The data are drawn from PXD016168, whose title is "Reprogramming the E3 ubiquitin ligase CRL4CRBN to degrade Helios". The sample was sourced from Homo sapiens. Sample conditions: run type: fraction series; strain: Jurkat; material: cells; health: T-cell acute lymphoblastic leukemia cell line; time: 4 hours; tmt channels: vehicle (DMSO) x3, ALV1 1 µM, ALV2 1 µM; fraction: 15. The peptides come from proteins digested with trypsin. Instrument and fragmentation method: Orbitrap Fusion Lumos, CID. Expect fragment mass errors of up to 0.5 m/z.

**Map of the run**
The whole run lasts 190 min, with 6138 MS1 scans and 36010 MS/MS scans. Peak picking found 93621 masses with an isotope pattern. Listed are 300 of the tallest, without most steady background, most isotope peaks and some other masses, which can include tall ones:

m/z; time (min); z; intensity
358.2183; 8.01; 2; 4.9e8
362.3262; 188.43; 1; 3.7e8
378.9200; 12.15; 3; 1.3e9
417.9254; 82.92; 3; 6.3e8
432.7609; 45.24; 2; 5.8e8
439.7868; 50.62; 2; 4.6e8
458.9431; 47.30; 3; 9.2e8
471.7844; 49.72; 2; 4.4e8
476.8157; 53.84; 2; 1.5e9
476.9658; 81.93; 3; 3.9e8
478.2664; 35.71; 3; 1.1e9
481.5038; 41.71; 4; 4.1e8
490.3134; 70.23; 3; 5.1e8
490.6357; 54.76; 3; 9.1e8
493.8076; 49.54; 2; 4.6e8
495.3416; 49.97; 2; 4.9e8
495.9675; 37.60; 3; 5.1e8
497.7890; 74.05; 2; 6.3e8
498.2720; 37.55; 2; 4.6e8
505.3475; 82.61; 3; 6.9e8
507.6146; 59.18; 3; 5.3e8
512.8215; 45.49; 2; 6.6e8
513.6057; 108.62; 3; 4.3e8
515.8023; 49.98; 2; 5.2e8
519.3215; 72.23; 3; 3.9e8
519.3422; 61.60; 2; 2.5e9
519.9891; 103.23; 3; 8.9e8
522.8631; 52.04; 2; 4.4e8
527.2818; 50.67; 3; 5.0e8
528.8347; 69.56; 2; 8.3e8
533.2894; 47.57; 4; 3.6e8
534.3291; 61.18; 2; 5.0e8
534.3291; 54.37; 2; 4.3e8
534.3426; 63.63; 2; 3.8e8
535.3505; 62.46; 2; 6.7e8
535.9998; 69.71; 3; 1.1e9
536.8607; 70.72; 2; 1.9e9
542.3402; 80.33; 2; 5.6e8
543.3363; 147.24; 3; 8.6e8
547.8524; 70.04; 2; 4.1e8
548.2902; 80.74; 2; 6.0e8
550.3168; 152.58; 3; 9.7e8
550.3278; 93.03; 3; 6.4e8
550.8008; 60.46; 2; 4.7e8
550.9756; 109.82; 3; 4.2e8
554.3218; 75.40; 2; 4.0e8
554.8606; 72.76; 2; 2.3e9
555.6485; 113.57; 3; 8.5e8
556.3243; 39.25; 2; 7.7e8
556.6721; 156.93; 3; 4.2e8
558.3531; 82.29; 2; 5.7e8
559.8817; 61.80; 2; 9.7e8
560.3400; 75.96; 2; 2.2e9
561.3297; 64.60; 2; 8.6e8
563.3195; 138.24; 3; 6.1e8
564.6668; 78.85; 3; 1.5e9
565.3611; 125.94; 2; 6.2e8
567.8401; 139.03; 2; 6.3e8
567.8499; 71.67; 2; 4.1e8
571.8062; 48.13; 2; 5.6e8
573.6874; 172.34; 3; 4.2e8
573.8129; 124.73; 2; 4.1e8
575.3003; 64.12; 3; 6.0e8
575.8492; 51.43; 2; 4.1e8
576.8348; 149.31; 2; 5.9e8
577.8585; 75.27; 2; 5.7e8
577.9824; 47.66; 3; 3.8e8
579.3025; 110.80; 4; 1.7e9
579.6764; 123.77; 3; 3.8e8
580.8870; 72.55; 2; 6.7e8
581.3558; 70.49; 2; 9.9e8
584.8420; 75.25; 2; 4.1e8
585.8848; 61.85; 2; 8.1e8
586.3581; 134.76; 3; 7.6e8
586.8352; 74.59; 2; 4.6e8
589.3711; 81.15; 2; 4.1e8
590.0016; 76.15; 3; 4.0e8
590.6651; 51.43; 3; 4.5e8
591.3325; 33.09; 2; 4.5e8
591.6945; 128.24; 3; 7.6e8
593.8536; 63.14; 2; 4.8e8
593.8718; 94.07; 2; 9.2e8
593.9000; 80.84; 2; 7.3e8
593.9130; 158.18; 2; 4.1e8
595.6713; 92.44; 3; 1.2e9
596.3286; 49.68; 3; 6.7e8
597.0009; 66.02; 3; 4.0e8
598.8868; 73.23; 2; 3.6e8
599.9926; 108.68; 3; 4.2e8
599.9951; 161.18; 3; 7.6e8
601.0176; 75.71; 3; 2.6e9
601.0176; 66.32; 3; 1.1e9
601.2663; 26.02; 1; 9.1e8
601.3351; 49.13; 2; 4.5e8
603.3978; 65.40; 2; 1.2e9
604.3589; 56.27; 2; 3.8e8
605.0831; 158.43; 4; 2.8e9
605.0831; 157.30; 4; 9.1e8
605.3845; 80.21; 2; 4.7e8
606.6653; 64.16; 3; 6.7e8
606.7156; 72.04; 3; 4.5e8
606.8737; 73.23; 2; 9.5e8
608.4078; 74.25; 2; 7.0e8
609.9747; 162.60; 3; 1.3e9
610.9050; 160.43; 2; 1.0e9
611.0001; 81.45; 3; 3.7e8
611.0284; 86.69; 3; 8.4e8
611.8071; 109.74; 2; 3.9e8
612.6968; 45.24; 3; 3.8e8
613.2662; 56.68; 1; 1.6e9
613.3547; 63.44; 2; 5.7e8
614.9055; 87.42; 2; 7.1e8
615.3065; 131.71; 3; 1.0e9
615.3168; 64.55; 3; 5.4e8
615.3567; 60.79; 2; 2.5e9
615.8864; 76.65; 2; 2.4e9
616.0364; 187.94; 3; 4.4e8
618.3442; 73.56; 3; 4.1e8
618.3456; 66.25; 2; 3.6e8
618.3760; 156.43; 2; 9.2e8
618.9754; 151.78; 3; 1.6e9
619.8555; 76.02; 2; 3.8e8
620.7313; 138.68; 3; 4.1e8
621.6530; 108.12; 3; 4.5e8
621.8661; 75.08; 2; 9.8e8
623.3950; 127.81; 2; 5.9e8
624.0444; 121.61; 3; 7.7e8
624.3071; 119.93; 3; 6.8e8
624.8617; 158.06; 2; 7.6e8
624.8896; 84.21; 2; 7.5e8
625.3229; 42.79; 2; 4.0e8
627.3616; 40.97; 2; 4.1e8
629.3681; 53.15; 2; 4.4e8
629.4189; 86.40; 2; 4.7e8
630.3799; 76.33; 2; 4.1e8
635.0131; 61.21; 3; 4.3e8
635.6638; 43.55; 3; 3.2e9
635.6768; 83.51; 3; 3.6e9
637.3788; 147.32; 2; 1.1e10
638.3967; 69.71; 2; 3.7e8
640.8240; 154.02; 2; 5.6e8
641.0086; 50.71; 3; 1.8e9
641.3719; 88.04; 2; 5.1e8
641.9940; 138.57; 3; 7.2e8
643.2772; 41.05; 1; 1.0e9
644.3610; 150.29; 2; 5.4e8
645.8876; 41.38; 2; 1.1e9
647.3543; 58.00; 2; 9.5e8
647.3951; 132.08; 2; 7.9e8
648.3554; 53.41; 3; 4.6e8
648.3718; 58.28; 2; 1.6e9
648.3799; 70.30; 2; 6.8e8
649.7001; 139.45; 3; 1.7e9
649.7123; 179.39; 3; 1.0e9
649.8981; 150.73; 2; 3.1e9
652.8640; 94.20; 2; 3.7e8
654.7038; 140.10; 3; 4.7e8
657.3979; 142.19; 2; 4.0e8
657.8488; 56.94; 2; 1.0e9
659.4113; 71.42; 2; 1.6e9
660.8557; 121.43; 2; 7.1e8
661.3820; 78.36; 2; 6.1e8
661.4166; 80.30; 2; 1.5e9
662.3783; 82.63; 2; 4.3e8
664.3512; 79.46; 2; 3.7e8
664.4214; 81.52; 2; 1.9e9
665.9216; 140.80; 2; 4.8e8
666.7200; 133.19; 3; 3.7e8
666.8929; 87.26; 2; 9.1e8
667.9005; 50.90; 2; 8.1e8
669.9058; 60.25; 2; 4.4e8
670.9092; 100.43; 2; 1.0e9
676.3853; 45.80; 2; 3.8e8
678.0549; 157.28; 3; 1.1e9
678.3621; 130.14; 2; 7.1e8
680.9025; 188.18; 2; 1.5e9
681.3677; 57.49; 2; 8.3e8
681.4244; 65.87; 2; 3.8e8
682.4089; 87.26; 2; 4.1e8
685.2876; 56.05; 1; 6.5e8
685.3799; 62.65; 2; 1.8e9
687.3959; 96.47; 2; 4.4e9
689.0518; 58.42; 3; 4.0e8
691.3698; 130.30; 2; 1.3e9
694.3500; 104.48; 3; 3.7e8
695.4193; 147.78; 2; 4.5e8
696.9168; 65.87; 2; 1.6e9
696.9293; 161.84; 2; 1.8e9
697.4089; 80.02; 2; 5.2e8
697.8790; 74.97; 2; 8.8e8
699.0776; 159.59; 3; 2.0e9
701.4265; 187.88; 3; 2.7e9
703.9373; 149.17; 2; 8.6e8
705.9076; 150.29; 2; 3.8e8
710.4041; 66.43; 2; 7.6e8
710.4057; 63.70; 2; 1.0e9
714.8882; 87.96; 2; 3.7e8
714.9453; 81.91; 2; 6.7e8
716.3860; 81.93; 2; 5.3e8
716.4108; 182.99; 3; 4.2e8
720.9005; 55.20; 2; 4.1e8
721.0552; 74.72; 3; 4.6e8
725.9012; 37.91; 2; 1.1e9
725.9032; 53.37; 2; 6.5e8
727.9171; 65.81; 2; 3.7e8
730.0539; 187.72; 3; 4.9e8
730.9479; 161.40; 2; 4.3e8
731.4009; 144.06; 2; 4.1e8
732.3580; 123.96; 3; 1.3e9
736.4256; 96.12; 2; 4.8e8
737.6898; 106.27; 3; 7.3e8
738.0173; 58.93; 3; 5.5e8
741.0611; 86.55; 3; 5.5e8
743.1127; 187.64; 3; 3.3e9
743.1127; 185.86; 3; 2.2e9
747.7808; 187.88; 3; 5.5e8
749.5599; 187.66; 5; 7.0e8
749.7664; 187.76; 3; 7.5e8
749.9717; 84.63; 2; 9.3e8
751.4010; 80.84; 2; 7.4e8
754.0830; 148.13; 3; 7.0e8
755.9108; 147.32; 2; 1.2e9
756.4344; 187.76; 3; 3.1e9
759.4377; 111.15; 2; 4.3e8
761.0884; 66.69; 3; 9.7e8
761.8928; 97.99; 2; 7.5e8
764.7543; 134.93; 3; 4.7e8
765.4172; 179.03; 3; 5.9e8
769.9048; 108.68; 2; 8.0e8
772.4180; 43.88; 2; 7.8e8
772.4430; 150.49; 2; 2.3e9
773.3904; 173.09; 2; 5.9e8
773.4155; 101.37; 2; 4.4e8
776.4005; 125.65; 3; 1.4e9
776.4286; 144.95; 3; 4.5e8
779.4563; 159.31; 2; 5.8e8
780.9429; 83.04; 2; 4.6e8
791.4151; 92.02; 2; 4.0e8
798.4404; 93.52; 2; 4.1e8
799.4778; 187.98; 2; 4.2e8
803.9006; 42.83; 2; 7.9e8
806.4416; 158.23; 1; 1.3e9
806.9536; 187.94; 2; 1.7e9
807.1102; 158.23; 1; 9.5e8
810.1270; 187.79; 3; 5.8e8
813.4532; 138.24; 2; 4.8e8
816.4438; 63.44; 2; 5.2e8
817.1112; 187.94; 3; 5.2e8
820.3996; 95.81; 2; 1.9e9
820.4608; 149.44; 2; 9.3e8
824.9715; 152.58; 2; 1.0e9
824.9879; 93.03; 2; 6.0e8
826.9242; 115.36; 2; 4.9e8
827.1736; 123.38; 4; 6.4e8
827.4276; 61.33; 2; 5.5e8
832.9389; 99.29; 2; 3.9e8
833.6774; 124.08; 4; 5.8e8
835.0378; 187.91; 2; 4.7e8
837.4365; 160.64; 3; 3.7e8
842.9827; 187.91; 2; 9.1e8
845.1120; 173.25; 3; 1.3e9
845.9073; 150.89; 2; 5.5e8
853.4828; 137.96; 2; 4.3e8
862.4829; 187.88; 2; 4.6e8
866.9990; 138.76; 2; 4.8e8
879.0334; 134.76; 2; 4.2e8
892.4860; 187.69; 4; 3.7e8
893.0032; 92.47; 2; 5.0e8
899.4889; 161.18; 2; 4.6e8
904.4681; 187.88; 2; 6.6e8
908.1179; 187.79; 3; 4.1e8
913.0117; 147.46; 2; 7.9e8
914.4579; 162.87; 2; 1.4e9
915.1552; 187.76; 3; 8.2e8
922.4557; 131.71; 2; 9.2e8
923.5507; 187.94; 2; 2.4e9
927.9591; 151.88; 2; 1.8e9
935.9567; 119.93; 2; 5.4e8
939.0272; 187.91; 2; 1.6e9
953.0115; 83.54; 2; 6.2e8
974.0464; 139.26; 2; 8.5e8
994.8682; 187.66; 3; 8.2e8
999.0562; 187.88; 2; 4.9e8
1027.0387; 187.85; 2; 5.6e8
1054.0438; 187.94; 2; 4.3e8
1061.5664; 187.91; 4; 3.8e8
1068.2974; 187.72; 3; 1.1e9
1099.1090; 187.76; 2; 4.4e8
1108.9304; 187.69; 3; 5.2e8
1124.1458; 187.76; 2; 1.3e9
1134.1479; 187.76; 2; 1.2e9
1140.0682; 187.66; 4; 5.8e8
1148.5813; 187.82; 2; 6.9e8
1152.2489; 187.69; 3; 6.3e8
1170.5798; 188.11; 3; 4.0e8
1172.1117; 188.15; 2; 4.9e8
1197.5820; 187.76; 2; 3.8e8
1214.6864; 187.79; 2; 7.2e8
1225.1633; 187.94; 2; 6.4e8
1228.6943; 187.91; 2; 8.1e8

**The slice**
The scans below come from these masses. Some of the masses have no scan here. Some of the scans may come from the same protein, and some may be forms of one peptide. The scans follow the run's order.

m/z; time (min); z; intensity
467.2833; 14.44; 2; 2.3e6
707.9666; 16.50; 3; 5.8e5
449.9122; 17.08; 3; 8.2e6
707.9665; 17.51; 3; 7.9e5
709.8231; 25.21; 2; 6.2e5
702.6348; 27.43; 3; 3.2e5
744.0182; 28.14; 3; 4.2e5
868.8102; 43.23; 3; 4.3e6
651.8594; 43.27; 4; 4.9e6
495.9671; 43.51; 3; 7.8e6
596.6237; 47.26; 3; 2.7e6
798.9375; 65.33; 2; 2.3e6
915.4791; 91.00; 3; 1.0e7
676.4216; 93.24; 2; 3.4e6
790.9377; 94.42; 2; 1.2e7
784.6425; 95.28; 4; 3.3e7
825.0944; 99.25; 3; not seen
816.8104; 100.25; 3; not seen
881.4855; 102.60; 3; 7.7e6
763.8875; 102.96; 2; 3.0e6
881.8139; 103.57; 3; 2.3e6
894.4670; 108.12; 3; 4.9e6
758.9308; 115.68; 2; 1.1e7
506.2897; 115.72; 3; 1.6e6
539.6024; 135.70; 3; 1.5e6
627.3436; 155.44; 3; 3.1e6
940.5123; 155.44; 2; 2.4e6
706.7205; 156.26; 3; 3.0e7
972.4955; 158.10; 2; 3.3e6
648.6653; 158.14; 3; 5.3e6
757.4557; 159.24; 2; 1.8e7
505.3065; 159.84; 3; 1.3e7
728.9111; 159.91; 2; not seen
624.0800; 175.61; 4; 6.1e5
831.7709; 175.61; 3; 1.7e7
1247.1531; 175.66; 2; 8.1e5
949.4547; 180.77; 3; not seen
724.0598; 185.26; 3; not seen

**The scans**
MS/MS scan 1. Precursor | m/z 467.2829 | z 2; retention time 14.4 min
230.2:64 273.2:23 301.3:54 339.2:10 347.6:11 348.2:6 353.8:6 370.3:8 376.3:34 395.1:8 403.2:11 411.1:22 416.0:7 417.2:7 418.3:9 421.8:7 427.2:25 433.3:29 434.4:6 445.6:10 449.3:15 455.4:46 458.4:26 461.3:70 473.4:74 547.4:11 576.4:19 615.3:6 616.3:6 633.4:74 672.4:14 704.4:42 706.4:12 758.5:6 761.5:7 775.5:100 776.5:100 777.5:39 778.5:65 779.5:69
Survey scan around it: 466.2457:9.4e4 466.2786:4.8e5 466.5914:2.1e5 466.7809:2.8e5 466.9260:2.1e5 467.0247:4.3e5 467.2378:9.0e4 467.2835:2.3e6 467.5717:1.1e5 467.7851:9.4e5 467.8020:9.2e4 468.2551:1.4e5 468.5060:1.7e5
Sequence: no reliable match

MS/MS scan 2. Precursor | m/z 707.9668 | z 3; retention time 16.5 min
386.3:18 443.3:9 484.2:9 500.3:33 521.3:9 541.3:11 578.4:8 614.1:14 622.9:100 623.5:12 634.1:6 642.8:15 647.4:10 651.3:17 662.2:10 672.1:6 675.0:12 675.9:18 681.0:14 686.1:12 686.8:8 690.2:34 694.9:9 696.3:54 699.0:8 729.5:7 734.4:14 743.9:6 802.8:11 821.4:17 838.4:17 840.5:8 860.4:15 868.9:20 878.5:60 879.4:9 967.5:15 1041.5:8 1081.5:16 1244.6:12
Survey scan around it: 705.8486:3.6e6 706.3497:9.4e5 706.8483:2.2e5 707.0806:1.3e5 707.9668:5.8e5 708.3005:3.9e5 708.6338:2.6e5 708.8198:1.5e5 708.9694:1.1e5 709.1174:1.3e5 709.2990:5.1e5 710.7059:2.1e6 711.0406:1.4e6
Sequence: (tmt)-MM(ox)DSQENYGSSM(ox)GGPNR
Confidence: favoured
Competing matches: (tmt)-M(ox)MDSQENYGSSM(ox)GGPNR [outside chance]
These differ only in where the modification sits.
Fragment ions (first sequence): y3 = 386.3 | y4 = 443.3 | b6(2+) = 484.2 | y5 = 500.3 | y10(2+) = 521.3 | b7(2+) = 541.3 | y11(2+) = 578.4 | b8(2+) = 622.9 | y6 = 647.4 | b9(2+) = 651.3 | b10-H2O(2+) = 686.1 | b10(2+) = 694.9 | b11-H2O(2+) = 729.5 | y7 = 734.4 | y8 = 821.4 | b5 = 838.4 | b13(2+) = 840.5 | b14(2+) = 868.9 | y9 = 878.5 | y9 13C = 879.4 | b6 = 967.5 | y10 = 1041.5 | b7 = 1081.5 | b8 = 1244.6

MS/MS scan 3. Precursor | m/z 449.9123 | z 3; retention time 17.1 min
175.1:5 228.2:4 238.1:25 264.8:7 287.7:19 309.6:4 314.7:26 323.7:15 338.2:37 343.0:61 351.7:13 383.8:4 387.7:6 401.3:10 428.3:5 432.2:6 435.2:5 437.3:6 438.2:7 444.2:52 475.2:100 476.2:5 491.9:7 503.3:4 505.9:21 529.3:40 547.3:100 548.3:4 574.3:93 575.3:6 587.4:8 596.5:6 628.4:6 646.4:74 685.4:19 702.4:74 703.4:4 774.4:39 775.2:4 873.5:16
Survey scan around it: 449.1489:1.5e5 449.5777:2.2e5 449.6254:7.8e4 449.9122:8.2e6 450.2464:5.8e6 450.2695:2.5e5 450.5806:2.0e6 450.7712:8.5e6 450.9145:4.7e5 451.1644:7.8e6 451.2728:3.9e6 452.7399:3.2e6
Sequence: (tmt)-ESTVQVHYR
Confidence: secure
Competing matches: none in contention
Fragment ions: y1 = 175.1 | y3(2+) = 238.1 | y4(2+) = 287.7 | b4-H2O(2+) = 314.7 | b4(2+) = 323.7 | y2 = 338.2 | y5(2+) = 351.7 | b5(2+) = 387.7 | y6(2+) = 401.3 | b6(2+) = 437.3 | parent-H2O(3+) = 444.2 | y3 = 475.2 | y3 13C = 476.2 | b7(2+) = 505.9 | b3-H2O = 529.3 | b3 = 547.3 | b3 13C = 548.3 | y4 = 574.3 | y4 13C = 575.3 | b8(2+) = 587.4 | b4-H2O = 628.4 | b4 = 646.4 | y5-NH3 = 685.4 | y5 = 702.4 | y5 13C = 703.4 | b5 = 774.4 | b6 = 873.5

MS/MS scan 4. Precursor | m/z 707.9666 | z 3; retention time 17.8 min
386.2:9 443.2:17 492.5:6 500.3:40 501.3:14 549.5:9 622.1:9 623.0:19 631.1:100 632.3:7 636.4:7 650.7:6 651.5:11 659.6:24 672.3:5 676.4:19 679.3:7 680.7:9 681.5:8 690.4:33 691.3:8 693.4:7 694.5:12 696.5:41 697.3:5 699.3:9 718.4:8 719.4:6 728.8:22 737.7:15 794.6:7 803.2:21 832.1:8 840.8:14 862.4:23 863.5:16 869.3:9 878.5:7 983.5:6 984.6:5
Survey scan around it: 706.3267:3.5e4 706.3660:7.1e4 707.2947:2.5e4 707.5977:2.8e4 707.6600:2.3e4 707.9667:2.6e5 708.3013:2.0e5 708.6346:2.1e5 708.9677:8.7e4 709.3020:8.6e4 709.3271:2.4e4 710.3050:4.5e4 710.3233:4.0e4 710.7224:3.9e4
Sequence: (tmt)-M(ox)M(ox)DSQENYGSSMGGPNR
Confidence: secure
Competing matches: none in contention
Fragment ions: y3 = 386.2 | y4 = 443.2 | y5 = 500.3 | y5 13C = 501.3 | b8(2+) or y6 = 631.1 | b9(2+) = 659.6 | y13(2+) = 699.3 | y7 = 718.4 | b13(2+) = 840.8 | y9 = 862.4 | y9 13C = 863.5 | b14(2+) = 869.3 | b6 = 983.5

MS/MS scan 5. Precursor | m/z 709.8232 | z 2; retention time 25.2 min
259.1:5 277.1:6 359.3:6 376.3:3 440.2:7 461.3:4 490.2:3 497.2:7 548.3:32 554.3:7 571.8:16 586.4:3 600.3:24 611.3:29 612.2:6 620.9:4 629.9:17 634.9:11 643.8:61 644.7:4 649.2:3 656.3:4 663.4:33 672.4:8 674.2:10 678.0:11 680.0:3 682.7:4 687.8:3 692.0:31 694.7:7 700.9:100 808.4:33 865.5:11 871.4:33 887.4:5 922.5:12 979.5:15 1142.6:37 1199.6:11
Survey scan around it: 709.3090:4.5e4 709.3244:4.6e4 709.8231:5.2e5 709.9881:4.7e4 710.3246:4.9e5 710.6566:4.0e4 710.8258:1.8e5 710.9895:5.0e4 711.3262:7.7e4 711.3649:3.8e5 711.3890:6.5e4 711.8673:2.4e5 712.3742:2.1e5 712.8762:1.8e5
Sequence: no peptide assigned

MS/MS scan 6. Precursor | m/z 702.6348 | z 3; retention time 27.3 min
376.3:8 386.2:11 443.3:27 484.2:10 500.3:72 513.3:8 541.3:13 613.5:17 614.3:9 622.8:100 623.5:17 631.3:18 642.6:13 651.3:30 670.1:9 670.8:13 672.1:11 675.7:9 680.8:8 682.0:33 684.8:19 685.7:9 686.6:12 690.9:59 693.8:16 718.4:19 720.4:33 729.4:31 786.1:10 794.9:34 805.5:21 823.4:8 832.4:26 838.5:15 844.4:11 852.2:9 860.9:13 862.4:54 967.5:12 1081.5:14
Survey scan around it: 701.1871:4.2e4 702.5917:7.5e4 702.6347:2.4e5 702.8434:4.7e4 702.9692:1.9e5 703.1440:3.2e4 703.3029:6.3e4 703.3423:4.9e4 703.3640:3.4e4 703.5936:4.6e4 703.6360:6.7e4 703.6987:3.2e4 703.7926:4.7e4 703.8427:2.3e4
Relative to scan 4, this peptide measures about 16.00 Da lighter. Shared peaks include that scan's y3, y4, y5, y7 and y9. Moved by the same mass, divided by the ion's charge: that scan's b6 to 967.5, b9(2+) to 651.3, b13(2+) to 832.4, b14(2+) to 860.9.
Sequence: (tmt)-MM(ox)DSQENYGSSMGGPNR
Confidence: uncertain
Competing matches: (tmt)-M(ox)MDSQENYGSSMGGPNR [uncertain]
These differ only in where the modification sits.
Fragment ions (first sequence): y3 = 386.2 | y4 = 443.3 | y5 = 500.3 | y10(2+) = 513.3 | b8(2+) = 622.8 | y6 = 631.3 | b9(2+) = 651.3 | y7 = 718.4 | b11-H2O(2+) = 729.4 | b12-H2O(2+) = 794.9 | y8 = 805.5 | b13-H2O(2+) = 823.4 | b13(2+) = 832.4 | b5 = 838.5 | y9-H2O = 844.4 | b14(2+) = 860.9 | y9 = 862.4 | b6 = 967.5 | b7 = 1081.5

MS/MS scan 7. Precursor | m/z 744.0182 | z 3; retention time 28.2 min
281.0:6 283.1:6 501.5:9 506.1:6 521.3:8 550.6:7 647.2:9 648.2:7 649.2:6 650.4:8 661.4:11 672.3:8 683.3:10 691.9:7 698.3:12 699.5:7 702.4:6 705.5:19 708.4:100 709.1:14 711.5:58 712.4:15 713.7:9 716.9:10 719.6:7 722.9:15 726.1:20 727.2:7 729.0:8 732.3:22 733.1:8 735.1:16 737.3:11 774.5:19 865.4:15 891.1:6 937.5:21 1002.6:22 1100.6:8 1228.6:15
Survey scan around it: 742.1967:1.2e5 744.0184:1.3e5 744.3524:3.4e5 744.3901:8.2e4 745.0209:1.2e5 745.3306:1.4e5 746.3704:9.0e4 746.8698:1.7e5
Sequence: (tmt)-STENLYYQHQSENTMR
Confidence: secure
Competing matches: none in contention
Fragment ions: y8(2+) = 501.5 | y4 = 521.3 | y10(2+) = 647.2 | y5 = 650.4 | b4 = 661.4 | b9(2+) = 683.3 | y11(2+) = 729.0 | y6 = 737.3 | b5 = 774.5 | y7 = 865.4 | b6 = 937.5 | y8 = 1002.6 | b7 = 1100.6 | b8 = 1228.6

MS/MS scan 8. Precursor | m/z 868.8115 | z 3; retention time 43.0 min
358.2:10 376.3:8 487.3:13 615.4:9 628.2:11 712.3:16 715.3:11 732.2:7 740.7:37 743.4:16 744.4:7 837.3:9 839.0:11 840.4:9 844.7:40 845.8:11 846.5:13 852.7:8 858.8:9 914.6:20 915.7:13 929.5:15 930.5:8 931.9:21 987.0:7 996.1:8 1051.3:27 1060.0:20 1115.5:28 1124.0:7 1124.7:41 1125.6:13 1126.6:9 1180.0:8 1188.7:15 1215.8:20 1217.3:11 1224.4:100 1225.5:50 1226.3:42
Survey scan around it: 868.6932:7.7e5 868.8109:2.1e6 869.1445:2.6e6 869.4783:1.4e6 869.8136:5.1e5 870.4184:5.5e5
Sequence: (tmt)-QEQQEGPVGPAPSRPALQEK(tmt)
Confidence: secure
Competing matches: none in contention
Fragment ions: b1 = 358.2 | y1 = 376.3 | b2 = 487.3 | b3 = 615.4 | y9(2+) = 628.2 | y11(2+) = 712.3 | b12-H2O(2+) or a4 = 715.3 | y12-NH3(2+) = 732.2 | y12(2+) = 740.7 | b4 = 743.4 | b4 13C = 744.4 | y14(2+) = 839.0 | y6 = 914.6 | y6 13C = 915.7 | b6 = 929.5 | b6 13C = 930.5 | y16(2+) = 931.9 | y18(2+) = 1060.0 | y19(2+) = 1124.0

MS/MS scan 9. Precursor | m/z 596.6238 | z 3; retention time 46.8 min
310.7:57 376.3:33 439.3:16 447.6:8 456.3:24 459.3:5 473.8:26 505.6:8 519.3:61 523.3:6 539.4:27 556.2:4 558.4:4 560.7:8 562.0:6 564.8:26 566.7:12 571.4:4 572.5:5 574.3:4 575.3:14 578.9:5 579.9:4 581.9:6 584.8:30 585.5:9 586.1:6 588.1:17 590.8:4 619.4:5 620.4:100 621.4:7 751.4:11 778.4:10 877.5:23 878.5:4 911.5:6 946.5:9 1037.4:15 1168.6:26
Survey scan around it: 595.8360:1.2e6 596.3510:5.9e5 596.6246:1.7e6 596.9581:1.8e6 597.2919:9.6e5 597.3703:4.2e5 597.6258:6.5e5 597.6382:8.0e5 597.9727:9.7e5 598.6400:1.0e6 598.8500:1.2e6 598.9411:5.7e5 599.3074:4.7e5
Sequence: (tmt)-QM(ox)DSAVC(cam)MPM(ox)K(tmt)
Confidence: secure
Competing matches: none in contention
Fragment ions: y3(2+) or b3(2+) = 310.7 | y1 = 376.3 | b6(2+) = 439.3 | y5(2+) = 456.3 | b7(2+) = 519.3 | y2 = 523.3 | y8(2+) or b8(2+) = 584.8 | parent-H2O(3+) = 590.8 | y3 or b3 = 620.4 | y4 = 751.4 | b5 = 778.4 | b6 = 877.5 | b6 13C = 878.5 | y5 = 911.5 | b7 = 1037.4 | y8 or b8 = 1168.6

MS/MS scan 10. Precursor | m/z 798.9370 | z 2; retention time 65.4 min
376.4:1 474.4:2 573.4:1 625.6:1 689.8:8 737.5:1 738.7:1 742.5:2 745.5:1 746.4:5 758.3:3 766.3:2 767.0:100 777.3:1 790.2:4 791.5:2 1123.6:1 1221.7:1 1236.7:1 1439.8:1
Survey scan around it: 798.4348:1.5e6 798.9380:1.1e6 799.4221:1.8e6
Sequence: (tmt)-MIVC(cam)NQVM(ox)K(tmt)
Confidence: probable
Competing matches: none in contention
Fragment ions: y1 = 376.4 | b2 = 474.4 | b3 = 573.4 | parent-H2O(2+) = 790.2 | b8 = 1221.7

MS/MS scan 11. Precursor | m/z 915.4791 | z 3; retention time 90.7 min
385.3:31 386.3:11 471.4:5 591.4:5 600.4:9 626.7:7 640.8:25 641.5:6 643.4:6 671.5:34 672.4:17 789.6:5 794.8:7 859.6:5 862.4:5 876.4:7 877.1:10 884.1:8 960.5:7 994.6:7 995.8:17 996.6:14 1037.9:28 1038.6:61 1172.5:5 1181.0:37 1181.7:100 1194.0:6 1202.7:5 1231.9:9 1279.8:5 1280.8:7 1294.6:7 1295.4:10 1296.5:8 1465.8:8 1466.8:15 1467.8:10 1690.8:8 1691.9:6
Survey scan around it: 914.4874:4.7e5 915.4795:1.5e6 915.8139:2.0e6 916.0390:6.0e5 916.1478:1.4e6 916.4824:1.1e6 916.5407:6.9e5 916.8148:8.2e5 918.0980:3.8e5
Sequence: (tmt)-LQAEPRPEEPPNYPAAPASDPLR
Confidence: probable
Competing matches: none in contention
Fragment ions: y3 = 385.3 | y3 13C = 386.3 | b2 = 471.4 | b9(2+) = 640.8 | y6-NH3 = 641.5 | a4 = 643.4 | b4 = 671.5 | b4 13C = 672.4 | b12(2+) = 794.8 | y16(2+) = 862.4 | b13(2+) = 876.4 | y10 = 994.6 | b16(2+) = 995.8 | y19(2+) = 1037.9 | b20(2+) = 1181.0 | b9 = 1279.8 | y14 = 1465.8

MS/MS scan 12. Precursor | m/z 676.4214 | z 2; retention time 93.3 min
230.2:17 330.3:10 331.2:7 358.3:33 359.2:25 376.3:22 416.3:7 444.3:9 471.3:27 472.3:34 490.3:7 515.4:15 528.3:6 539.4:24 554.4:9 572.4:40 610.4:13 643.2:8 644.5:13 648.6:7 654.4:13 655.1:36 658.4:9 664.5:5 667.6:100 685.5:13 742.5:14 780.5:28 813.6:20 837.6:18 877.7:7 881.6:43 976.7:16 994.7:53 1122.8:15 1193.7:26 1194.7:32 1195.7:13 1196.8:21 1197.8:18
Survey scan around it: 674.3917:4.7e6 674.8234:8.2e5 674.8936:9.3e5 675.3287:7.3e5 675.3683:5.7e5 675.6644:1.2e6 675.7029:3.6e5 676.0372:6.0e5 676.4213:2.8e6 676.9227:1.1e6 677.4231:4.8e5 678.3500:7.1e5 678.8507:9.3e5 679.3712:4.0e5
Sequence: (tmt)-QLTLGAYK(tmt)
Confidence: secure
Competing matches: none in contention
Fragment ions: a1 = 330.3 | b1 = 358.3 | y1 = 376.3 | b2 = 471.3 | y2 = 539.4 | b3-H2O = 554.4 | b3 = 572.4 | y3 = 610.4 | b4 = 685.5 | b5 = 742.5 | y5 = 780.5 | b6 = 813.6 | y6 = 881.6 | b7 or y7-H2O = 976.7 | y7 = 994.7

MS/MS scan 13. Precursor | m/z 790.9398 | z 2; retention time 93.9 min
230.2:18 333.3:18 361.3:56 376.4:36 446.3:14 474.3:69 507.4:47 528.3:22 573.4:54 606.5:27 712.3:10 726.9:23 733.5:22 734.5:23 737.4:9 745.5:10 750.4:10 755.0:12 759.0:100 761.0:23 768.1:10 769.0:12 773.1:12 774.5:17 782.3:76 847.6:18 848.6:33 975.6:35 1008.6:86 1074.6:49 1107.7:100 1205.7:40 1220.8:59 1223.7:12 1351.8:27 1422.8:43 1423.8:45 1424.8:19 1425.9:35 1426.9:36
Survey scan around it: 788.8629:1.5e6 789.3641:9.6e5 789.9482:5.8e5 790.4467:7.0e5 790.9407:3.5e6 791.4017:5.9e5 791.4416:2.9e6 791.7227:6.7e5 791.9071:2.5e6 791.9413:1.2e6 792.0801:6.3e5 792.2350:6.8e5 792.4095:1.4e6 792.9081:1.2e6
Relative to scan 10, this peptide measures about 15.99 Da lighter. Recurring here: scan 10's b2, b3 and y1. Moved by the same mass: that scan's b8 to 1205.7.
Sequence: (tmt)-MIVC(cam)NQVMK(tmt)
Confidence: secure
Competing matches: none in contention
Fragment ions: a1 = 333.3 | b1 = 361.3 | y1 = 376.4 | a2 = 446.3 | b2 = 474.3 | y2 = 507.4 | b3 = 573.4 | y3 = 606.5 | b4 = 733.5 | y4 = 734.5 | parent-H2O(2+) = 782.3 | b5 = 847.6 | y5 = 848.6 | b6 = 975.6 | y6 = 1008.6 | b7 = 1074.6 | y7 = 1107.7 | b8 = 1205.7 | y8 = 1220.8

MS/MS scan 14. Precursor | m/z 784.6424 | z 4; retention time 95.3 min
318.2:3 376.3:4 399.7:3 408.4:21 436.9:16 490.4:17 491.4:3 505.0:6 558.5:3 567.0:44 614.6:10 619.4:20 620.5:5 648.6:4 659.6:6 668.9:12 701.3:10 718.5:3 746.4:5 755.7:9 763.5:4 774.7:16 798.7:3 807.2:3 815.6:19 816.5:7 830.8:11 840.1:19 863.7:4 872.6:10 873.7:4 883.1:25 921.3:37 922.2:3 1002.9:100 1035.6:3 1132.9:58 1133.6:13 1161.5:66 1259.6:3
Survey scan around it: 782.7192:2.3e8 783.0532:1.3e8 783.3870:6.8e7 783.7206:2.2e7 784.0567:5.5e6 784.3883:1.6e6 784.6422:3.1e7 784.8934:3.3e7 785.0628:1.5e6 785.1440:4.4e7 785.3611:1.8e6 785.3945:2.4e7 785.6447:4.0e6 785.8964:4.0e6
Sequence: (tmt)-EYHHVLPYQEAEDYPYGPVENK(tmt)
Confidence: secure
Competing matches: none in contention
Fragment ions: y1 = 376.3 | y5(2+) = 408.4 | y6(2+) = 436.9 | y2 = 490.4 | y2 13C = 491.4 | b6(2+) = 505.0 | y8(2+) = 567.0 | b13(3+) = 614.6 | y3 = 619.4 | y3 13C = 620.5 | y9(2+) = 648.6 | b3 = 659.6 | b14(3+) = 668.9 | b15(3+) = 701.3 | y4 = 718.5 | b16(3+) = 755.7 | b10(2+) = 763.5 | b17(3+) = 774.7 | y5 = 815.6 | y5 13C = 816.5 | b19(3+) = 840.1 | b12(2+) = 863.7 | y6 = 872.6 | y6 13C = 873.7 | b20(3+) = 883.1 | b13(2+) = 921.3 | b14(2+) = 1002.9 | y7 = 1035.6 | b16(2+) or y8 = 1132.9 | b17(2+) = 1161.5

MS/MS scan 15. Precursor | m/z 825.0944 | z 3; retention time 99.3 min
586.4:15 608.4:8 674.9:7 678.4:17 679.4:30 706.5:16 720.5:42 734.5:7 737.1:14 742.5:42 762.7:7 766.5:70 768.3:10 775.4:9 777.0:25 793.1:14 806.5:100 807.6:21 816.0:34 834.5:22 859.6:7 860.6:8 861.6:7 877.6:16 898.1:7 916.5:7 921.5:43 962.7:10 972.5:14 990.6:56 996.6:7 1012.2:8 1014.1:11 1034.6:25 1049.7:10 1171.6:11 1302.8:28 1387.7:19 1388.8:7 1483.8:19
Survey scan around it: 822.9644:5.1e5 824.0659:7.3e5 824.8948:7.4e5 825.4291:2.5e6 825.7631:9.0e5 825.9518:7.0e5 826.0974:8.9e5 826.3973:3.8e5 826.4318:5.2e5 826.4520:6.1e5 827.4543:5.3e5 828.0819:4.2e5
Sequence: (tmt)-YSQAPTLPSGAHLDPYVAGSGR
Confidence: probable
Competing matches: none in contention
Fragment ions: y11(2+) = 586.4 | b3 = 608.4 | b4 = 679.4 | b12(2+) = 720.5 | y15(2+) = 742.5 | b13-H2O(2+) = 768.3 | b13(2+) = 777.0 | y8 = 806.5 | y8 13C = 807.6 | b14(2+) = 834.5 | b6-H2O = 859.6 | b6-NH3 = 860.6 | b6 = 877.6 | y18(2+) = 898.1 | y9 = 921.5 | a7 = 962.7 | b7-H2O = 972.5 | b7 = 990.6 | b17(2+) = 1014.1 | y10 = 1034.6 | b18(2+) = 1049.7 | y11 = 1171.6 | b11 = 1302.8 | y15 = 1483.8

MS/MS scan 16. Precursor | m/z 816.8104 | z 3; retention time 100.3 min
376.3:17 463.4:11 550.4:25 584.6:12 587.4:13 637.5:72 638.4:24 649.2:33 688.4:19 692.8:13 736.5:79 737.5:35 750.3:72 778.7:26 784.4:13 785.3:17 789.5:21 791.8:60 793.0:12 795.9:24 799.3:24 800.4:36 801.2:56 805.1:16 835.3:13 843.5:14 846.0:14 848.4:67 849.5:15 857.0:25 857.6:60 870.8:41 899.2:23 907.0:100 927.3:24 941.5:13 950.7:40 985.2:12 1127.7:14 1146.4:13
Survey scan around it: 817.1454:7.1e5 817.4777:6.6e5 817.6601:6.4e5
Sequence: (tmt)-K(tmt)PLIQEESDTIVSSSK(tmt)
Confidence: secure
Competing matches: none in contention
Fragment ions: y1 = 376.3 | y2 = 463.4 | y3 = 550.4 | b6(2+) = 584.6 | b1 = 587.4 | y4 = 637.5 | y4 13C = 638.4 | b7(2+) = 649.2 | b8(2+) = 692.8 | y5 = 736.5 | y5 13C = 737.5 | b9(2+) = 750.3 | b10(2+) = 800.4 | b11(2+) = 857.0 | b12(2+) = 907.0 | y7 = 950.7

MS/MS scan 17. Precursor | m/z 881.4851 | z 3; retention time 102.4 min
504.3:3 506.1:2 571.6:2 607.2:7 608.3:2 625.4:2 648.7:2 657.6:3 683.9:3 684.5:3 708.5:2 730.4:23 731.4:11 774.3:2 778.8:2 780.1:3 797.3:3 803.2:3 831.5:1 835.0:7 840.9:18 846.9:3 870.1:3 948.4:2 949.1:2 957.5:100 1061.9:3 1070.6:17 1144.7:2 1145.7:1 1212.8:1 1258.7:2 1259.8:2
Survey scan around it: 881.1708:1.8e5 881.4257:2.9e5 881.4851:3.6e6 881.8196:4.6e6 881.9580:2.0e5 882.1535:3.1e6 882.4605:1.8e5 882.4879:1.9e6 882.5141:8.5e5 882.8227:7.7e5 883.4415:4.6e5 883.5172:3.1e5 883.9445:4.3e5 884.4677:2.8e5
Sequence: (tmt)-ASAPLSQSGLATANGK(tmt)PEPTSIS
Confidence: uncertain
Competing matches: none in contention
Fragment ions: y5 = 504.3 | b11(2+) = 607.2 | b12(2+) = 657.6 | b13-H2O(2+) = 683.9 | y7 = 730.4 | y7 13C = 731.4 | b15(2+) = 778.8 | b16(2+) = 957.5 | y9 = 1144.7 | y9 13C = 1145.7 | b11 = 1212.8 | y10 = 1258.7 | y10 13C = 1259.8

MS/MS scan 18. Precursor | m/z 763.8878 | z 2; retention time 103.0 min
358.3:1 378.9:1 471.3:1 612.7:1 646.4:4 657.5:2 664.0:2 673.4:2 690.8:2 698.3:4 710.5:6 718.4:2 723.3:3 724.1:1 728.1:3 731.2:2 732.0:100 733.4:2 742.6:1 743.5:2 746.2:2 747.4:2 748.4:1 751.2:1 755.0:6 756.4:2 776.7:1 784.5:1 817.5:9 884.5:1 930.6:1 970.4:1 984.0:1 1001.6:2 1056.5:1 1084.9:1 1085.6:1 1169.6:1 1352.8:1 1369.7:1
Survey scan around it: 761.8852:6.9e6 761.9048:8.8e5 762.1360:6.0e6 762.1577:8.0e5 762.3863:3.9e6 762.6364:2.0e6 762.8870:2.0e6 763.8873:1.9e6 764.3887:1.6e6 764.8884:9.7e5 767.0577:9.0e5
Sequence: (tmt)-QLC(cam)ADIAM(ox)GFR
Confidence: probable
Competing matches: none in contention
Fragment ions: y6 = 710.5 | parent-H2O(2+) = 755.0 | b5 = 817.5 | b6 = 930.6 | b7 = 1001.6 | b10 = 1352.8

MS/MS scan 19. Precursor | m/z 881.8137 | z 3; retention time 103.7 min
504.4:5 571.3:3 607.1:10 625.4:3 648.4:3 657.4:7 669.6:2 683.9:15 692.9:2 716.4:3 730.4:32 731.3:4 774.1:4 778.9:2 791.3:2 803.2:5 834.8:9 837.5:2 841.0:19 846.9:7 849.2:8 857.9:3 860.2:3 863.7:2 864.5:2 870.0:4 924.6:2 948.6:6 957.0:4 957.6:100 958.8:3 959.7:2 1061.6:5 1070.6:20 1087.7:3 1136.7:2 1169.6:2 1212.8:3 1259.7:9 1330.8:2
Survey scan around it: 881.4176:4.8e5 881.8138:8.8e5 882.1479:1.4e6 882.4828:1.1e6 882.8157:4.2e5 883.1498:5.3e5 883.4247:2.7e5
Sequence: (tmt)-ASAPLSQSGLATAN(deam)GK(tmt)PEPTSIS
Confidence: probable
Competing matches: none in contention
Fragment ions: y5 = 504.4 | b11(2+) = 607.1 | b12-H2O(2+) = 648.4 | b5 = 669.6 | b13-H2O(2+) = 683.9 | b13(2+) = 692.9 | y12(2+) = 716.4 | y7 = 730.4 | y7 13C = 731.3 | b16(2+) = 957.6 | b18(2+) or y8-NH3 = 1070.6 | y8 = 1087.7 | b20(2+) = 1169.6 | b11 = 1212.8 | y10 = 1259.7 | y11 = 1330.8

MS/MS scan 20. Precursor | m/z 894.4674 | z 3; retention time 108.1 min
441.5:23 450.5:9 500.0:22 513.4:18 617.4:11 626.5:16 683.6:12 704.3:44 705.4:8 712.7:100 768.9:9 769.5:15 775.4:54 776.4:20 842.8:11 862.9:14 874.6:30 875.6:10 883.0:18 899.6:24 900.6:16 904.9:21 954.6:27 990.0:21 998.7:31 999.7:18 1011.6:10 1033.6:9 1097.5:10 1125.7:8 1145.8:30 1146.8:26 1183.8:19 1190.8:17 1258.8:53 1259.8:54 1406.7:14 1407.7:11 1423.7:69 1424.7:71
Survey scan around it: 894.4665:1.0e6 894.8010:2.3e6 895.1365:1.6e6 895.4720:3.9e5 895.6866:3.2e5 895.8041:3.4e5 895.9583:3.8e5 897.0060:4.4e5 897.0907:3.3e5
Sequence: (tmt)-SPVIGSEVFLPNSNHVASGAGEAGR
Confidence: secure
Competing matches: none in contention
Fragment ions: b7(2+) = 450.5 | b8(2+) = 500.0 | b3 = 513.4 | y7 = 617.4 | b4 = 626.5 | b5 = 683.6 | y8 = 704.3 | y8 13C = 705.4 | y15(2+) = 712.7 | y16(2+) = 768.9 | y9 = 775.4 | y9 13C = 776.4 | y17(2+) = 842.8 | y10 = 874.6 | y10 13C = 875.6 | y18-H2O(2+) = 883.0 | b7 = 899.6 | b7 13C = 900.6 | b15(2+) = 904.9 | b17(2+) = 990.0 | b8 = 998.7 | b8 13C = 999.7 | y11 = 1011.6 | b20(2+) = 1097.5 | b9 = 1145.8 | b9 13C = 1146.8 | b10 = 1258.8 | y15-NH3 = 1406.7 | y15-NH3 13C = 1407.7 | y15 = 1423.7 | y15 13C = 1424.7

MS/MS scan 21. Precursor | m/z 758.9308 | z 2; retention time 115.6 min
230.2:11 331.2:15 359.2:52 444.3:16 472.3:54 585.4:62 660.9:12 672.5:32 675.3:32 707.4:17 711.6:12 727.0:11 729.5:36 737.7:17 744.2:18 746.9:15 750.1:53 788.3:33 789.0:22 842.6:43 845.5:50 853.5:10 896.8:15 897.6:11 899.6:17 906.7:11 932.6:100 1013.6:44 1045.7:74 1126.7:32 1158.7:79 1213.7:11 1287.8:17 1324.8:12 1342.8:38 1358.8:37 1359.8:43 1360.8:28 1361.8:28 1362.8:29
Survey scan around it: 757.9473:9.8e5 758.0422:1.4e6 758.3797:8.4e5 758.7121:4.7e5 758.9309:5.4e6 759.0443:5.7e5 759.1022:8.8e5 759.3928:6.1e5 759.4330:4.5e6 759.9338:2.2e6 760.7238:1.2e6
Sequence: (tmt)-ELLSGIGNISER
Confidence: secure
Competing matches: none in contention
Fragment ions: a1 = 331.2 | b1 = 359.2 | a2 = 444.3 | b2 = 472.3 | b3 = 585.4 | b4 = 672.5 | y6 = 675.3 | b5-H2O = 711.6 | b5 = 729.5 | parent-H2O(2+) = 750.1 | y7 = 788.3 | b6 = 842.6 | y8 = 845.5 | b7 = 899.6 | y9 = 932.6 | b8 = 1013.6 | y10 = 1045.7 | b9 = 1126.7 | y11 = 1158.7 | b10 = 1213.7 | b11-H2O = 1324.8 | b11 = 1342.8

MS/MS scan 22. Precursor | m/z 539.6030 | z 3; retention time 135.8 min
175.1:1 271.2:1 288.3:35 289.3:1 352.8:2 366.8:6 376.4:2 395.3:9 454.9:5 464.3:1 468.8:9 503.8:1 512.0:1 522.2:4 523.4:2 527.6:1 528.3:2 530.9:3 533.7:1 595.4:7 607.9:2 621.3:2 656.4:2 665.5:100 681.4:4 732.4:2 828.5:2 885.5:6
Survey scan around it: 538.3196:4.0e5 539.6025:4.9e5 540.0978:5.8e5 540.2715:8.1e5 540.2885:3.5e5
Sequence: (tmt)-AYMHGFFMDIR
Confidence: secure
Competing matches: none in contention
Fragment ions: y2 = 288.3 | b4(2+) = 366.8 | b5(2+) = 395.3 | b2 = 464.3 | b6(2+) = 468.8 | b3 = 595.4 | b9(2+) = 665.5 | y5 = 681.4 | b4 = 732.4 | y6 = 828.5 | y7 = 885.5

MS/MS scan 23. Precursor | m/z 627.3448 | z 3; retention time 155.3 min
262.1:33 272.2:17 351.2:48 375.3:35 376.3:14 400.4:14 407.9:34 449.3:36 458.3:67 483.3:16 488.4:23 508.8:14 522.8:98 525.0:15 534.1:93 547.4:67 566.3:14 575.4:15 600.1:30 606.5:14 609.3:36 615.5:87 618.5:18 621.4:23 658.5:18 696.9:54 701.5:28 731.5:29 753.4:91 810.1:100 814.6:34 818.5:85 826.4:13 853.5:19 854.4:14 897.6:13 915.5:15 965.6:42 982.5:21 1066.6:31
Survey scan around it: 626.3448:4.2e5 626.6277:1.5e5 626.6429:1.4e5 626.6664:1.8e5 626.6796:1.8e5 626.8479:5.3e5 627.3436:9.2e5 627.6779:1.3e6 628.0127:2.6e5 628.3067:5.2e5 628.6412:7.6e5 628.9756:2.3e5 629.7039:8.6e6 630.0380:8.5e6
Sequence: (tmt)-GLM(ox)PGLTFSNELISR
Confidence: secure
Competing matches: none in contention
Fragment ions: y2 = 262.1 | y3 = 375.3 | b2 = 400.4 | b7-H2O(2+) = 449.3 | b7(2+) = 458.3 | y8(2+) = 483.3 | y4 = 488.4 | b8-H2O(2+) = 522.8 | y9-H2O(2+) = 525.0 | y9(2+) = 534.1 | b3 = 547.4 | b9-H2O(2+) = 566.3 | b9(2+) = 575.4 | parent-H2O(3+) = 621.4 | y12-H2O(2+) = 658.5 | b11(2+) = 696.9 | b5 = 701.5 | y6 = 731.5 | b12(2+) = 753.4 | b13(2+) = 810.1 | b6 = 814.6 | y7 = 818.5 | b14(2+) = 853.5 | b7-H2O = 897.6 | b7 = 915.5 | y8 = 965.6 | y9 = 1066.6

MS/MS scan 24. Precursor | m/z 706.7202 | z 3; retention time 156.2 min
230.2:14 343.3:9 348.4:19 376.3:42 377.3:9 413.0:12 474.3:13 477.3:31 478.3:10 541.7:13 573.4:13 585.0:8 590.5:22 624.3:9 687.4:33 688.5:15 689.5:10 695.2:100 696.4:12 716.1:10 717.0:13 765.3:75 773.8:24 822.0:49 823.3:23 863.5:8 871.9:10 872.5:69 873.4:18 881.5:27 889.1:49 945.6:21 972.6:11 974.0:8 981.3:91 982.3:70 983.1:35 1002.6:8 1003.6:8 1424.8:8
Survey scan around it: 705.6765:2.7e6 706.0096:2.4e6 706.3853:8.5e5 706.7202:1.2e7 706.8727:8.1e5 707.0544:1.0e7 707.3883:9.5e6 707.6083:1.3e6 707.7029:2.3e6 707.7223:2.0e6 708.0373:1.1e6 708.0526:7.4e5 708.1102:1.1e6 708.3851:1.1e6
Sequence: (tmt)-LMVNPFAYEEYRK(tmt)
Confidence: secure
Competing matches: none in contention
Fragment ions: b1 = 343.3 | y3(2+) = 348.4 | y1 = 376.3 | y1 13C = 377.3 | y4(2+) = 413.0 | b2 = 474.3 | y5(2+) = 477.3 | b3 = 573.4 | b4 = 687.4 | b4 13C = 688.5 | y10(2+) = 773.8 | y11(2+) = 823.3 | b12(2+) = 871.9 | b7 = 1002.6

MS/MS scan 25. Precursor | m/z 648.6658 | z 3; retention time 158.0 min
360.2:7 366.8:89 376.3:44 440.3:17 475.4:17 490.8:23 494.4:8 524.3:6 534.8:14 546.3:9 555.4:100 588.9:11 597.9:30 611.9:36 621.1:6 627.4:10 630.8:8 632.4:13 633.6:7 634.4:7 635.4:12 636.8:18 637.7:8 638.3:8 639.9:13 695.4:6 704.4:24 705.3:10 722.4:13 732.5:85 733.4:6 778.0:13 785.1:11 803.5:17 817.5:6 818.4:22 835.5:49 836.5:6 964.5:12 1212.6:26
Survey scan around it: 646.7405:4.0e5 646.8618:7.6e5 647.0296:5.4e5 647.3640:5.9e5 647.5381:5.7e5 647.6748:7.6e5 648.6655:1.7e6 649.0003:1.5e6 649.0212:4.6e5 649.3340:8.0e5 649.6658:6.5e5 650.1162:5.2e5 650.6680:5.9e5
Sequence: EFLFNAIETM(ox)PC(cam)VK(tmt)
Confidence: secure
Competing matches: none in contention
Fragment ions: y4(2+) = 366.8 | y1 = 376.3 | y5(2+) = 440.3 | y2 = 475.4 | y6(2+) = 490.8 | b9-H2O(2+) = 524.3 | y7-H2O(2+) = 546.3 | y7(2+) = 555.4 | b10-H2O(2+) = 597.9 | y8(2+) = 611.9 | b5-NH3 = 634.4 | y3 = 635.4 | y10-H2O(2+) = 695.4 | y10(2+) or b6-H2O = 704.4 | b6 = 722.4 | y4 = 732.5 | y4 13C = 733.4 | y11(2+) = 778.0 | b13(2+) = 785.1 | b7-H2O = 817.5 | b7-NH3 = 818.4 | b7 = 835.5 | b7 13C = 836.5 | b8 = 964.5 | b10 = 1212.6

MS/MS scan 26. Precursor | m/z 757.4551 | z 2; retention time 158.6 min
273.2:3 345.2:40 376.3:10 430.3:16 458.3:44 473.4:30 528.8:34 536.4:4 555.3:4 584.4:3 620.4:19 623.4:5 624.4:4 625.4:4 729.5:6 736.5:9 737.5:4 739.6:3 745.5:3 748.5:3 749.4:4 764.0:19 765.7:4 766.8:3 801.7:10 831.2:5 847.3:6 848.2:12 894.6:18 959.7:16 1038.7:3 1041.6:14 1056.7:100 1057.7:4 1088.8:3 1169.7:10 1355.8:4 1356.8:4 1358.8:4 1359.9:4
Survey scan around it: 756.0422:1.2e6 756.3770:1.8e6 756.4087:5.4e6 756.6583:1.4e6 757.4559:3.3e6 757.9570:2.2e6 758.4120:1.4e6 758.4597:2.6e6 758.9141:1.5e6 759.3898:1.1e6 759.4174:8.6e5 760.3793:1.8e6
Sequence: (tmt)-DIPPLEFPK(tmt)
Confidence: secure
Competing matches: none in contention
Fragment ions: b1 = 345.2 | y1 = 376.3 | a2 = 430.3 | b2 = 458.3 | y2 = 473.4 | y7(2+) = 528.8 | b3 = 555.3 | y3 = 620.4 | y4 = 749.4 | b6 = 894.6 | y6 = 959.7 | y7-H2O = 1038.7 | b7 = 1041.6 | y7 = 1056.7 | y7 13C = 1057.7 | y8 = 1169.7

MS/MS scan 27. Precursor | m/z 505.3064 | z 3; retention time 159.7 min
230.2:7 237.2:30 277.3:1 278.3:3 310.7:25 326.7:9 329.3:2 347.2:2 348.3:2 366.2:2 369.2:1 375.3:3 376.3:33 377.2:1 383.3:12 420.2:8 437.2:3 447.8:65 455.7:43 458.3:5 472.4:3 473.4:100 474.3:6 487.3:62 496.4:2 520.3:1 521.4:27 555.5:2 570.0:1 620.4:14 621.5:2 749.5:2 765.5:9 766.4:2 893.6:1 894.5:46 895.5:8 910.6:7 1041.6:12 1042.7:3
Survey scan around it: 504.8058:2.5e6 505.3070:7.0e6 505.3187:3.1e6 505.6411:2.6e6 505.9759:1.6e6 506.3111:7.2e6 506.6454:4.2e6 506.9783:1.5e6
Same neutral mass as scan 26, at another charge. Shared peaks include that scan's b2, b3, b6, b7, y1, y2, y3 and y4.
Sequence: (tmt)-DIPPLEFPK(tmt)
Confidence: secure
Competing matches: none in contention
Fragment ions: y2(2+) = 237.2 | b3(2+) = 278.3 | y3(2+) = 310.7 | b4(2+) = 326.7 | y4-H2O(2+) = 366.2 | y4(2+) = 375.3 | y1 = 376.3 | y1 13C = 377.2 | b5(2+) = 383.3 | b6(2+) = 447.8 | b2 = 458.3 | y2 = 473.4 | y2 13C = 474.3 | b7(2+) = 521.4 | b3 = 555.5 | y3 = 620.4 | y3 13C = 621.5 | y4 = 749.5 | b5 = 765.5 | b5 13C = 766.4 | b6 = 894.5 | b6 13C = 895.5 | b7 = 1041.6 | b7 13C = 1042.7

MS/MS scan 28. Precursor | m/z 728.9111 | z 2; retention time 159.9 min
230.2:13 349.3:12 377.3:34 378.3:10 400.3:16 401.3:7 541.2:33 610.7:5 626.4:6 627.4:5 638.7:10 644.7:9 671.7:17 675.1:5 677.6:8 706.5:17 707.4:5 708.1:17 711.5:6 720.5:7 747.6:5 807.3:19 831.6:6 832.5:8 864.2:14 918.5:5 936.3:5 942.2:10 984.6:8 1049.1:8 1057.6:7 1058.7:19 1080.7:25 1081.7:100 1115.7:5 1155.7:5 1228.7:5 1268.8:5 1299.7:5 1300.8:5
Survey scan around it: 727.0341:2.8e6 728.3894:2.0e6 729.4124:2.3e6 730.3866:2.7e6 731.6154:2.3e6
Sequence: (tmt)-FPPLFPEGPAR
Confidence: probable
Competing matches: none in contention
Fragment ions: a1 = 349.3 | b1 = 377.3 | b1 13C = 378.3 | y4 = 400.3 | y10(2+) = 541.2 | y6 = 626.4 | b5 = 831.6 | b7 = 1057.6 | y10 = 1080.7

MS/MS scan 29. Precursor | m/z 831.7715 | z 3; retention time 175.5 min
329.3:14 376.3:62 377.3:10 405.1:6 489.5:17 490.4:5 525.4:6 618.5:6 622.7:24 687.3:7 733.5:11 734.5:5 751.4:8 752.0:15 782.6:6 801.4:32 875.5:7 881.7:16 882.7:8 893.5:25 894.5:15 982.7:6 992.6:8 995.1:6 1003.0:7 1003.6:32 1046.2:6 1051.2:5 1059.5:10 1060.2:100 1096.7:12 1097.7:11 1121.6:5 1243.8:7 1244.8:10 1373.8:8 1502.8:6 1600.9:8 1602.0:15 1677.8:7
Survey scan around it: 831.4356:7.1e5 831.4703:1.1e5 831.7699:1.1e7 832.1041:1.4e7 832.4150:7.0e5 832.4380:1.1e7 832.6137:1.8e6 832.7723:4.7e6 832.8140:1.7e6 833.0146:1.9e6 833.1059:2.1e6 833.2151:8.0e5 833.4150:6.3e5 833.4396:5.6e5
Sequence: (tmt)-VPVEQVTNFEEVC(cam)DEIK(tmt)
Confidence: secure
Competing matches: none in contention
Fragment ions: b1 = 329.3 | y1 = 376.3 | y1 13C = 377.3 | y2 = 489.5 | y2 13C = 490.4 | b3 = 525.4 | y3 = 618.5 | b9(2+) = 622.7 | y4 = 733.5 | y4 13C = 734.5 | b11(2+) = 751.4 | b5 = 782.6 | b12(2+) = 801.4 | y5-H2O = 875.5 | b6 = 881.7 | b6 13C = 882.7 | y5 = 893.5 | y5 13C = 894.5 | b7 = 982.7 | y6 = 992.6 | b15(2+) = 1003.0 | b16(2+) = 1059.5 | b8 = 1096.7 | y7 = 1121.6 | b9 = 1243.8 | b12 = 1600.9

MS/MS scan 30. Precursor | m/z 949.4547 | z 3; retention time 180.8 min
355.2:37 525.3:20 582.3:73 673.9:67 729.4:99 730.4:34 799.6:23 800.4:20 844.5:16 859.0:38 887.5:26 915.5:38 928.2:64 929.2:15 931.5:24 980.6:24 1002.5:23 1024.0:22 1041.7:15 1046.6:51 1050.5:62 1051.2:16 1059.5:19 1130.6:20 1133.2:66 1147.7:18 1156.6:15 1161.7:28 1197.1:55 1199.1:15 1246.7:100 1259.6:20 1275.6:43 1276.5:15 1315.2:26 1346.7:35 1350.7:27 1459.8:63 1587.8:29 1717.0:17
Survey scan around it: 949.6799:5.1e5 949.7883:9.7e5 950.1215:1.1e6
Sequence: (tmt)-QEELDAMTQALQEQDSAFGAVHAQ
Confidence: secure
Competing matches: none in contention
Fragment ions: y3 = 355.2 | y5 = 525.3 | y6 = 582.3 | b10(2+) = 673.9 | y7 or b4 = 729.4 | y8 = 800.4 | b5 = 844.5 | b13(2+) = 859.0 | y9 = 887.5 | b6 = 915.5 | b15(2+) = 980.6 | y10 = 1002.5 | b16(2+) = 1024.0 | b7 = 1046.6 | b17-H2O(2+) or y20-H2O(2+) = 1050.5 | y20(2+) or b17(2+) = 1059.5 | y11 = 1130.6 | b18(2+) = 1133.2 | b8 = 1147.7 | b19(2+) = 1161.7 | b20(2+) = 1197.1 | b21(2+) = 1246.7 | y12 = 1259.6 | b9 = 1275.6 | b9 13C = 1276.5 | b22(2+) = 1315.2 | b10 = 1346.7 | b23(2+) = 1350.7 | b11 = 1459.8 | b12 = 1587.8 | b13 = 1717.0

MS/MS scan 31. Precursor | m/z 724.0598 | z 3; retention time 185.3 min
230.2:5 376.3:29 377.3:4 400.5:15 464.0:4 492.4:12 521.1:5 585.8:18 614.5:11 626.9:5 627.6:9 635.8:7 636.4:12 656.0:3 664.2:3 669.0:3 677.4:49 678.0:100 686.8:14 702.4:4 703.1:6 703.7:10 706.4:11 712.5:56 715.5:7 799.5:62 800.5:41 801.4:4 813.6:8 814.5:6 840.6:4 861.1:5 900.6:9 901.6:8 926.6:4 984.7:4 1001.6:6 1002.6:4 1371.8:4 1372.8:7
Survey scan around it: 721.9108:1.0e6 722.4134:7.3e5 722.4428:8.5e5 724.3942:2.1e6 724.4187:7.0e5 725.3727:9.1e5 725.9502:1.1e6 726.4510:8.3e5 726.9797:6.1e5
Sequence: (tmt)-MPLLELGGETTPPLSTER
Confidence: probable
Competing matches: none in contention
Fragment ions: y7(2+) = 400.5 | b10-H2O(2+) = 626.9 | b10(2+) = 635.8 | b11-H2O(2+) = 677.4 | b11(2+) = 686.8 | y6 = 702.4 | y7 = 799.5 | b5 = 813.6 | y8 = 900.6 | b6 = 926.6 | y9-NH3 = 984.7 | y9 = 1001.6 | y9 13C = 1002.6 | b11 = 1371.8

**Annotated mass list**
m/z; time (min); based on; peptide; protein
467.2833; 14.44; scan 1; unassigned; -
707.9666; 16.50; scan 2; (tmt)-MM(ox)DSQENYGSSM(ox)GGPNR (site uncertain); NCOA3
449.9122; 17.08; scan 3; (tmt)-ESTVQVHYR; CD3D
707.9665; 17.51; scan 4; (tmt)-M(ox)M(ox)DSQENYGSSMGGPNR; NCOA3
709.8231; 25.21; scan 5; unassigned; -
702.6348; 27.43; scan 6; (tmt)-MM(ox)DSQENYGSSMGGPNR (site uncertain); NCOA3
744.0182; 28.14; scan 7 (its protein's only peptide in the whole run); (tmt)-STENLYYQHQSENTMR; ZGRF1 (rests on one peptide)
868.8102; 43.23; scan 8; (tmt)-QEQQEGPVGPAPSRPALQEK(tmt); DDX54
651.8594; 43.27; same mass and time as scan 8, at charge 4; (tmt)-QEQQEGPVGPAPSRPALQEK(tmt); DDX54
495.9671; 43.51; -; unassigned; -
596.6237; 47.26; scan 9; (tmt)-QM(ox)DSAVC(cam)MPM(ox)K(tmt); CRYBG1
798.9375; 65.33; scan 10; (tmt)-MIVC(cam)NQVM(ox)K(tmt); BPTF
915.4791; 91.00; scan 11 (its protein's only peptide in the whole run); (tmt)-LQAEPRPEEPPNYPAAPASDPLR; KDM5C (rests on one peptide)
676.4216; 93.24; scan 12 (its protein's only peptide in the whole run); (tmt)-QLTLGAYK(tmt); YEATS4 (rests on one peptide)
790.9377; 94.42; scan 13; (tmt)-MIVC(cam)NQVMK(tmt); BPTF
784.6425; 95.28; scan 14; (tmt)-EYHHVLPYQEAEDYPYGPVENK(tmt); BPTF
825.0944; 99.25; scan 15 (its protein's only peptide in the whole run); (tmt)-YSQAPTLPSGAHLDPYVAGSGR; PPFIA3 (rests on one peptide)
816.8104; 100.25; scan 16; (tmt)-K(tmt)PLIQEESDTIVSSSK(tmt); BPTF
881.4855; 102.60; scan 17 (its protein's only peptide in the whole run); (tmt)-ASAPLSQSGLATANGK(tmt)PEPTSIS (uncertain); KANSL2, if the peptide is right (rests on one peptide)
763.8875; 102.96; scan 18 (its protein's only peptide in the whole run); (tmt)-QLC(cam)ADIAM(ox)GFR; CD84 (rests on one peptide)
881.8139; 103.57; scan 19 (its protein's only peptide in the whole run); (tmt)-ASAPLSQSGLATAN(deam)GK(tmt)PEPTSIS; KANSL2 (rests on one peptide)
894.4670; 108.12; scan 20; (tmt)-SPVIGSEVFLPNSNHVASGAGEAGR; a variant or close relative of PML
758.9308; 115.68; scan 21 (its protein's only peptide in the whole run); (tmt)-ELLSGIGNISER; FAAP100 (rests on one peptide)
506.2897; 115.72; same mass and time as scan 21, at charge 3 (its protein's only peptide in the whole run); (tmt)-ELLSGIGNISER; FAAP100 (rests on one peptide)
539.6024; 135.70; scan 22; (tmt)-AYMHGFFMDIR; NOL10
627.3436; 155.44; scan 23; (tmt)-GLM(ox)PGLTFSNELISR; RRM2 (or a close relative)
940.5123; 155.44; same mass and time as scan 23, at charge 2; (tmt)-GLM(ox)PGLTFSNELISR; RRM2 (or a close relative)
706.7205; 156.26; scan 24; (tmt)-LMVNPFAYEEYRK(tmt); NOL10
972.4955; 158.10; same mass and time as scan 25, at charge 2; EFLFNAIETM(ox)PC(cam)VK(tmt); RRM2
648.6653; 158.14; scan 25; EFLFNAIETM(ox)PC(cam)VK(tmt); RRM2
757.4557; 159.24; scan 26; (tmt)-DIPPLEFPK(tmt); BPTF
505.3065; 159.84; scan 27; (tmt)-DIPPLEFPK(tmt); BPTF
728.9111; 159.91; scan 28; (tmt)-FPPLFPEGPAR; POLE
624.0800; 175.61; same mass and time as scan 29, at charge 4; (tmt)-VPVEQVTNFEEVC(cam)DEIK(tmt); POLE
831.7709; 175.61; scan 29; (tmt)-VPVEQVTNFEEVC(cam)DEIK(tmt); POLE
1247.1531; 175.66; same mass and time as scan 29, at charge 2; (tmt)-VPVEQVTNFEEVC(cam)DEIK(tmt); POLE
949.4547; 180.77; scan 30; (tmt)-QEELDAMTQALQEQDSAFGAVHAQ; PML
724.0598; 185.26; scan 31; (tmt)-MPLLELGGETTPPLSTER; CRYBG1

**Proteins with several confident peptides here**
- Scans 9 and 31: 2 peptides of Beta/gamma crystallin domain-containing protein 1 (CRYBG1, Q9Y4K1). These scans cover residues 923-940 and 1114-1124 of its 2131 residues.
- Scans 10, 13, 14, 16, 26 and 27: 4 peptides of Nucleosome-remodeling factor subunit BPTF (BPTF, Q12830). These scans cover residues 223-231, 339-360, 1361-1376 and 2694-2702 of its 3046 residues.
- Scans 20 and 30: 2 peptides of Protein PML (PML, P29590) or of its close relatives.
- Scans 22 and 24: 2 peptides of Nucleolar protein 10 (NOL10, Q9BSC4). These scans cover residues 397-407 and 414-426 of its 688 residues.
- Scans 23 and 25: 2 peptides of Ribonucleoside-diphosphate reductase subunit M2 (RRM2, P31350). These scans cover residues 191-204 and 250-264 of its 389 residues. 1 of the peptides could also come from a close relative.
- Scans 28 and 29: 2 peptides of DNA polymerase epsilon catalytic subunit A (POLE, Q07864). These scans cover residues 588-604 and 695-705 of its 2286 residues.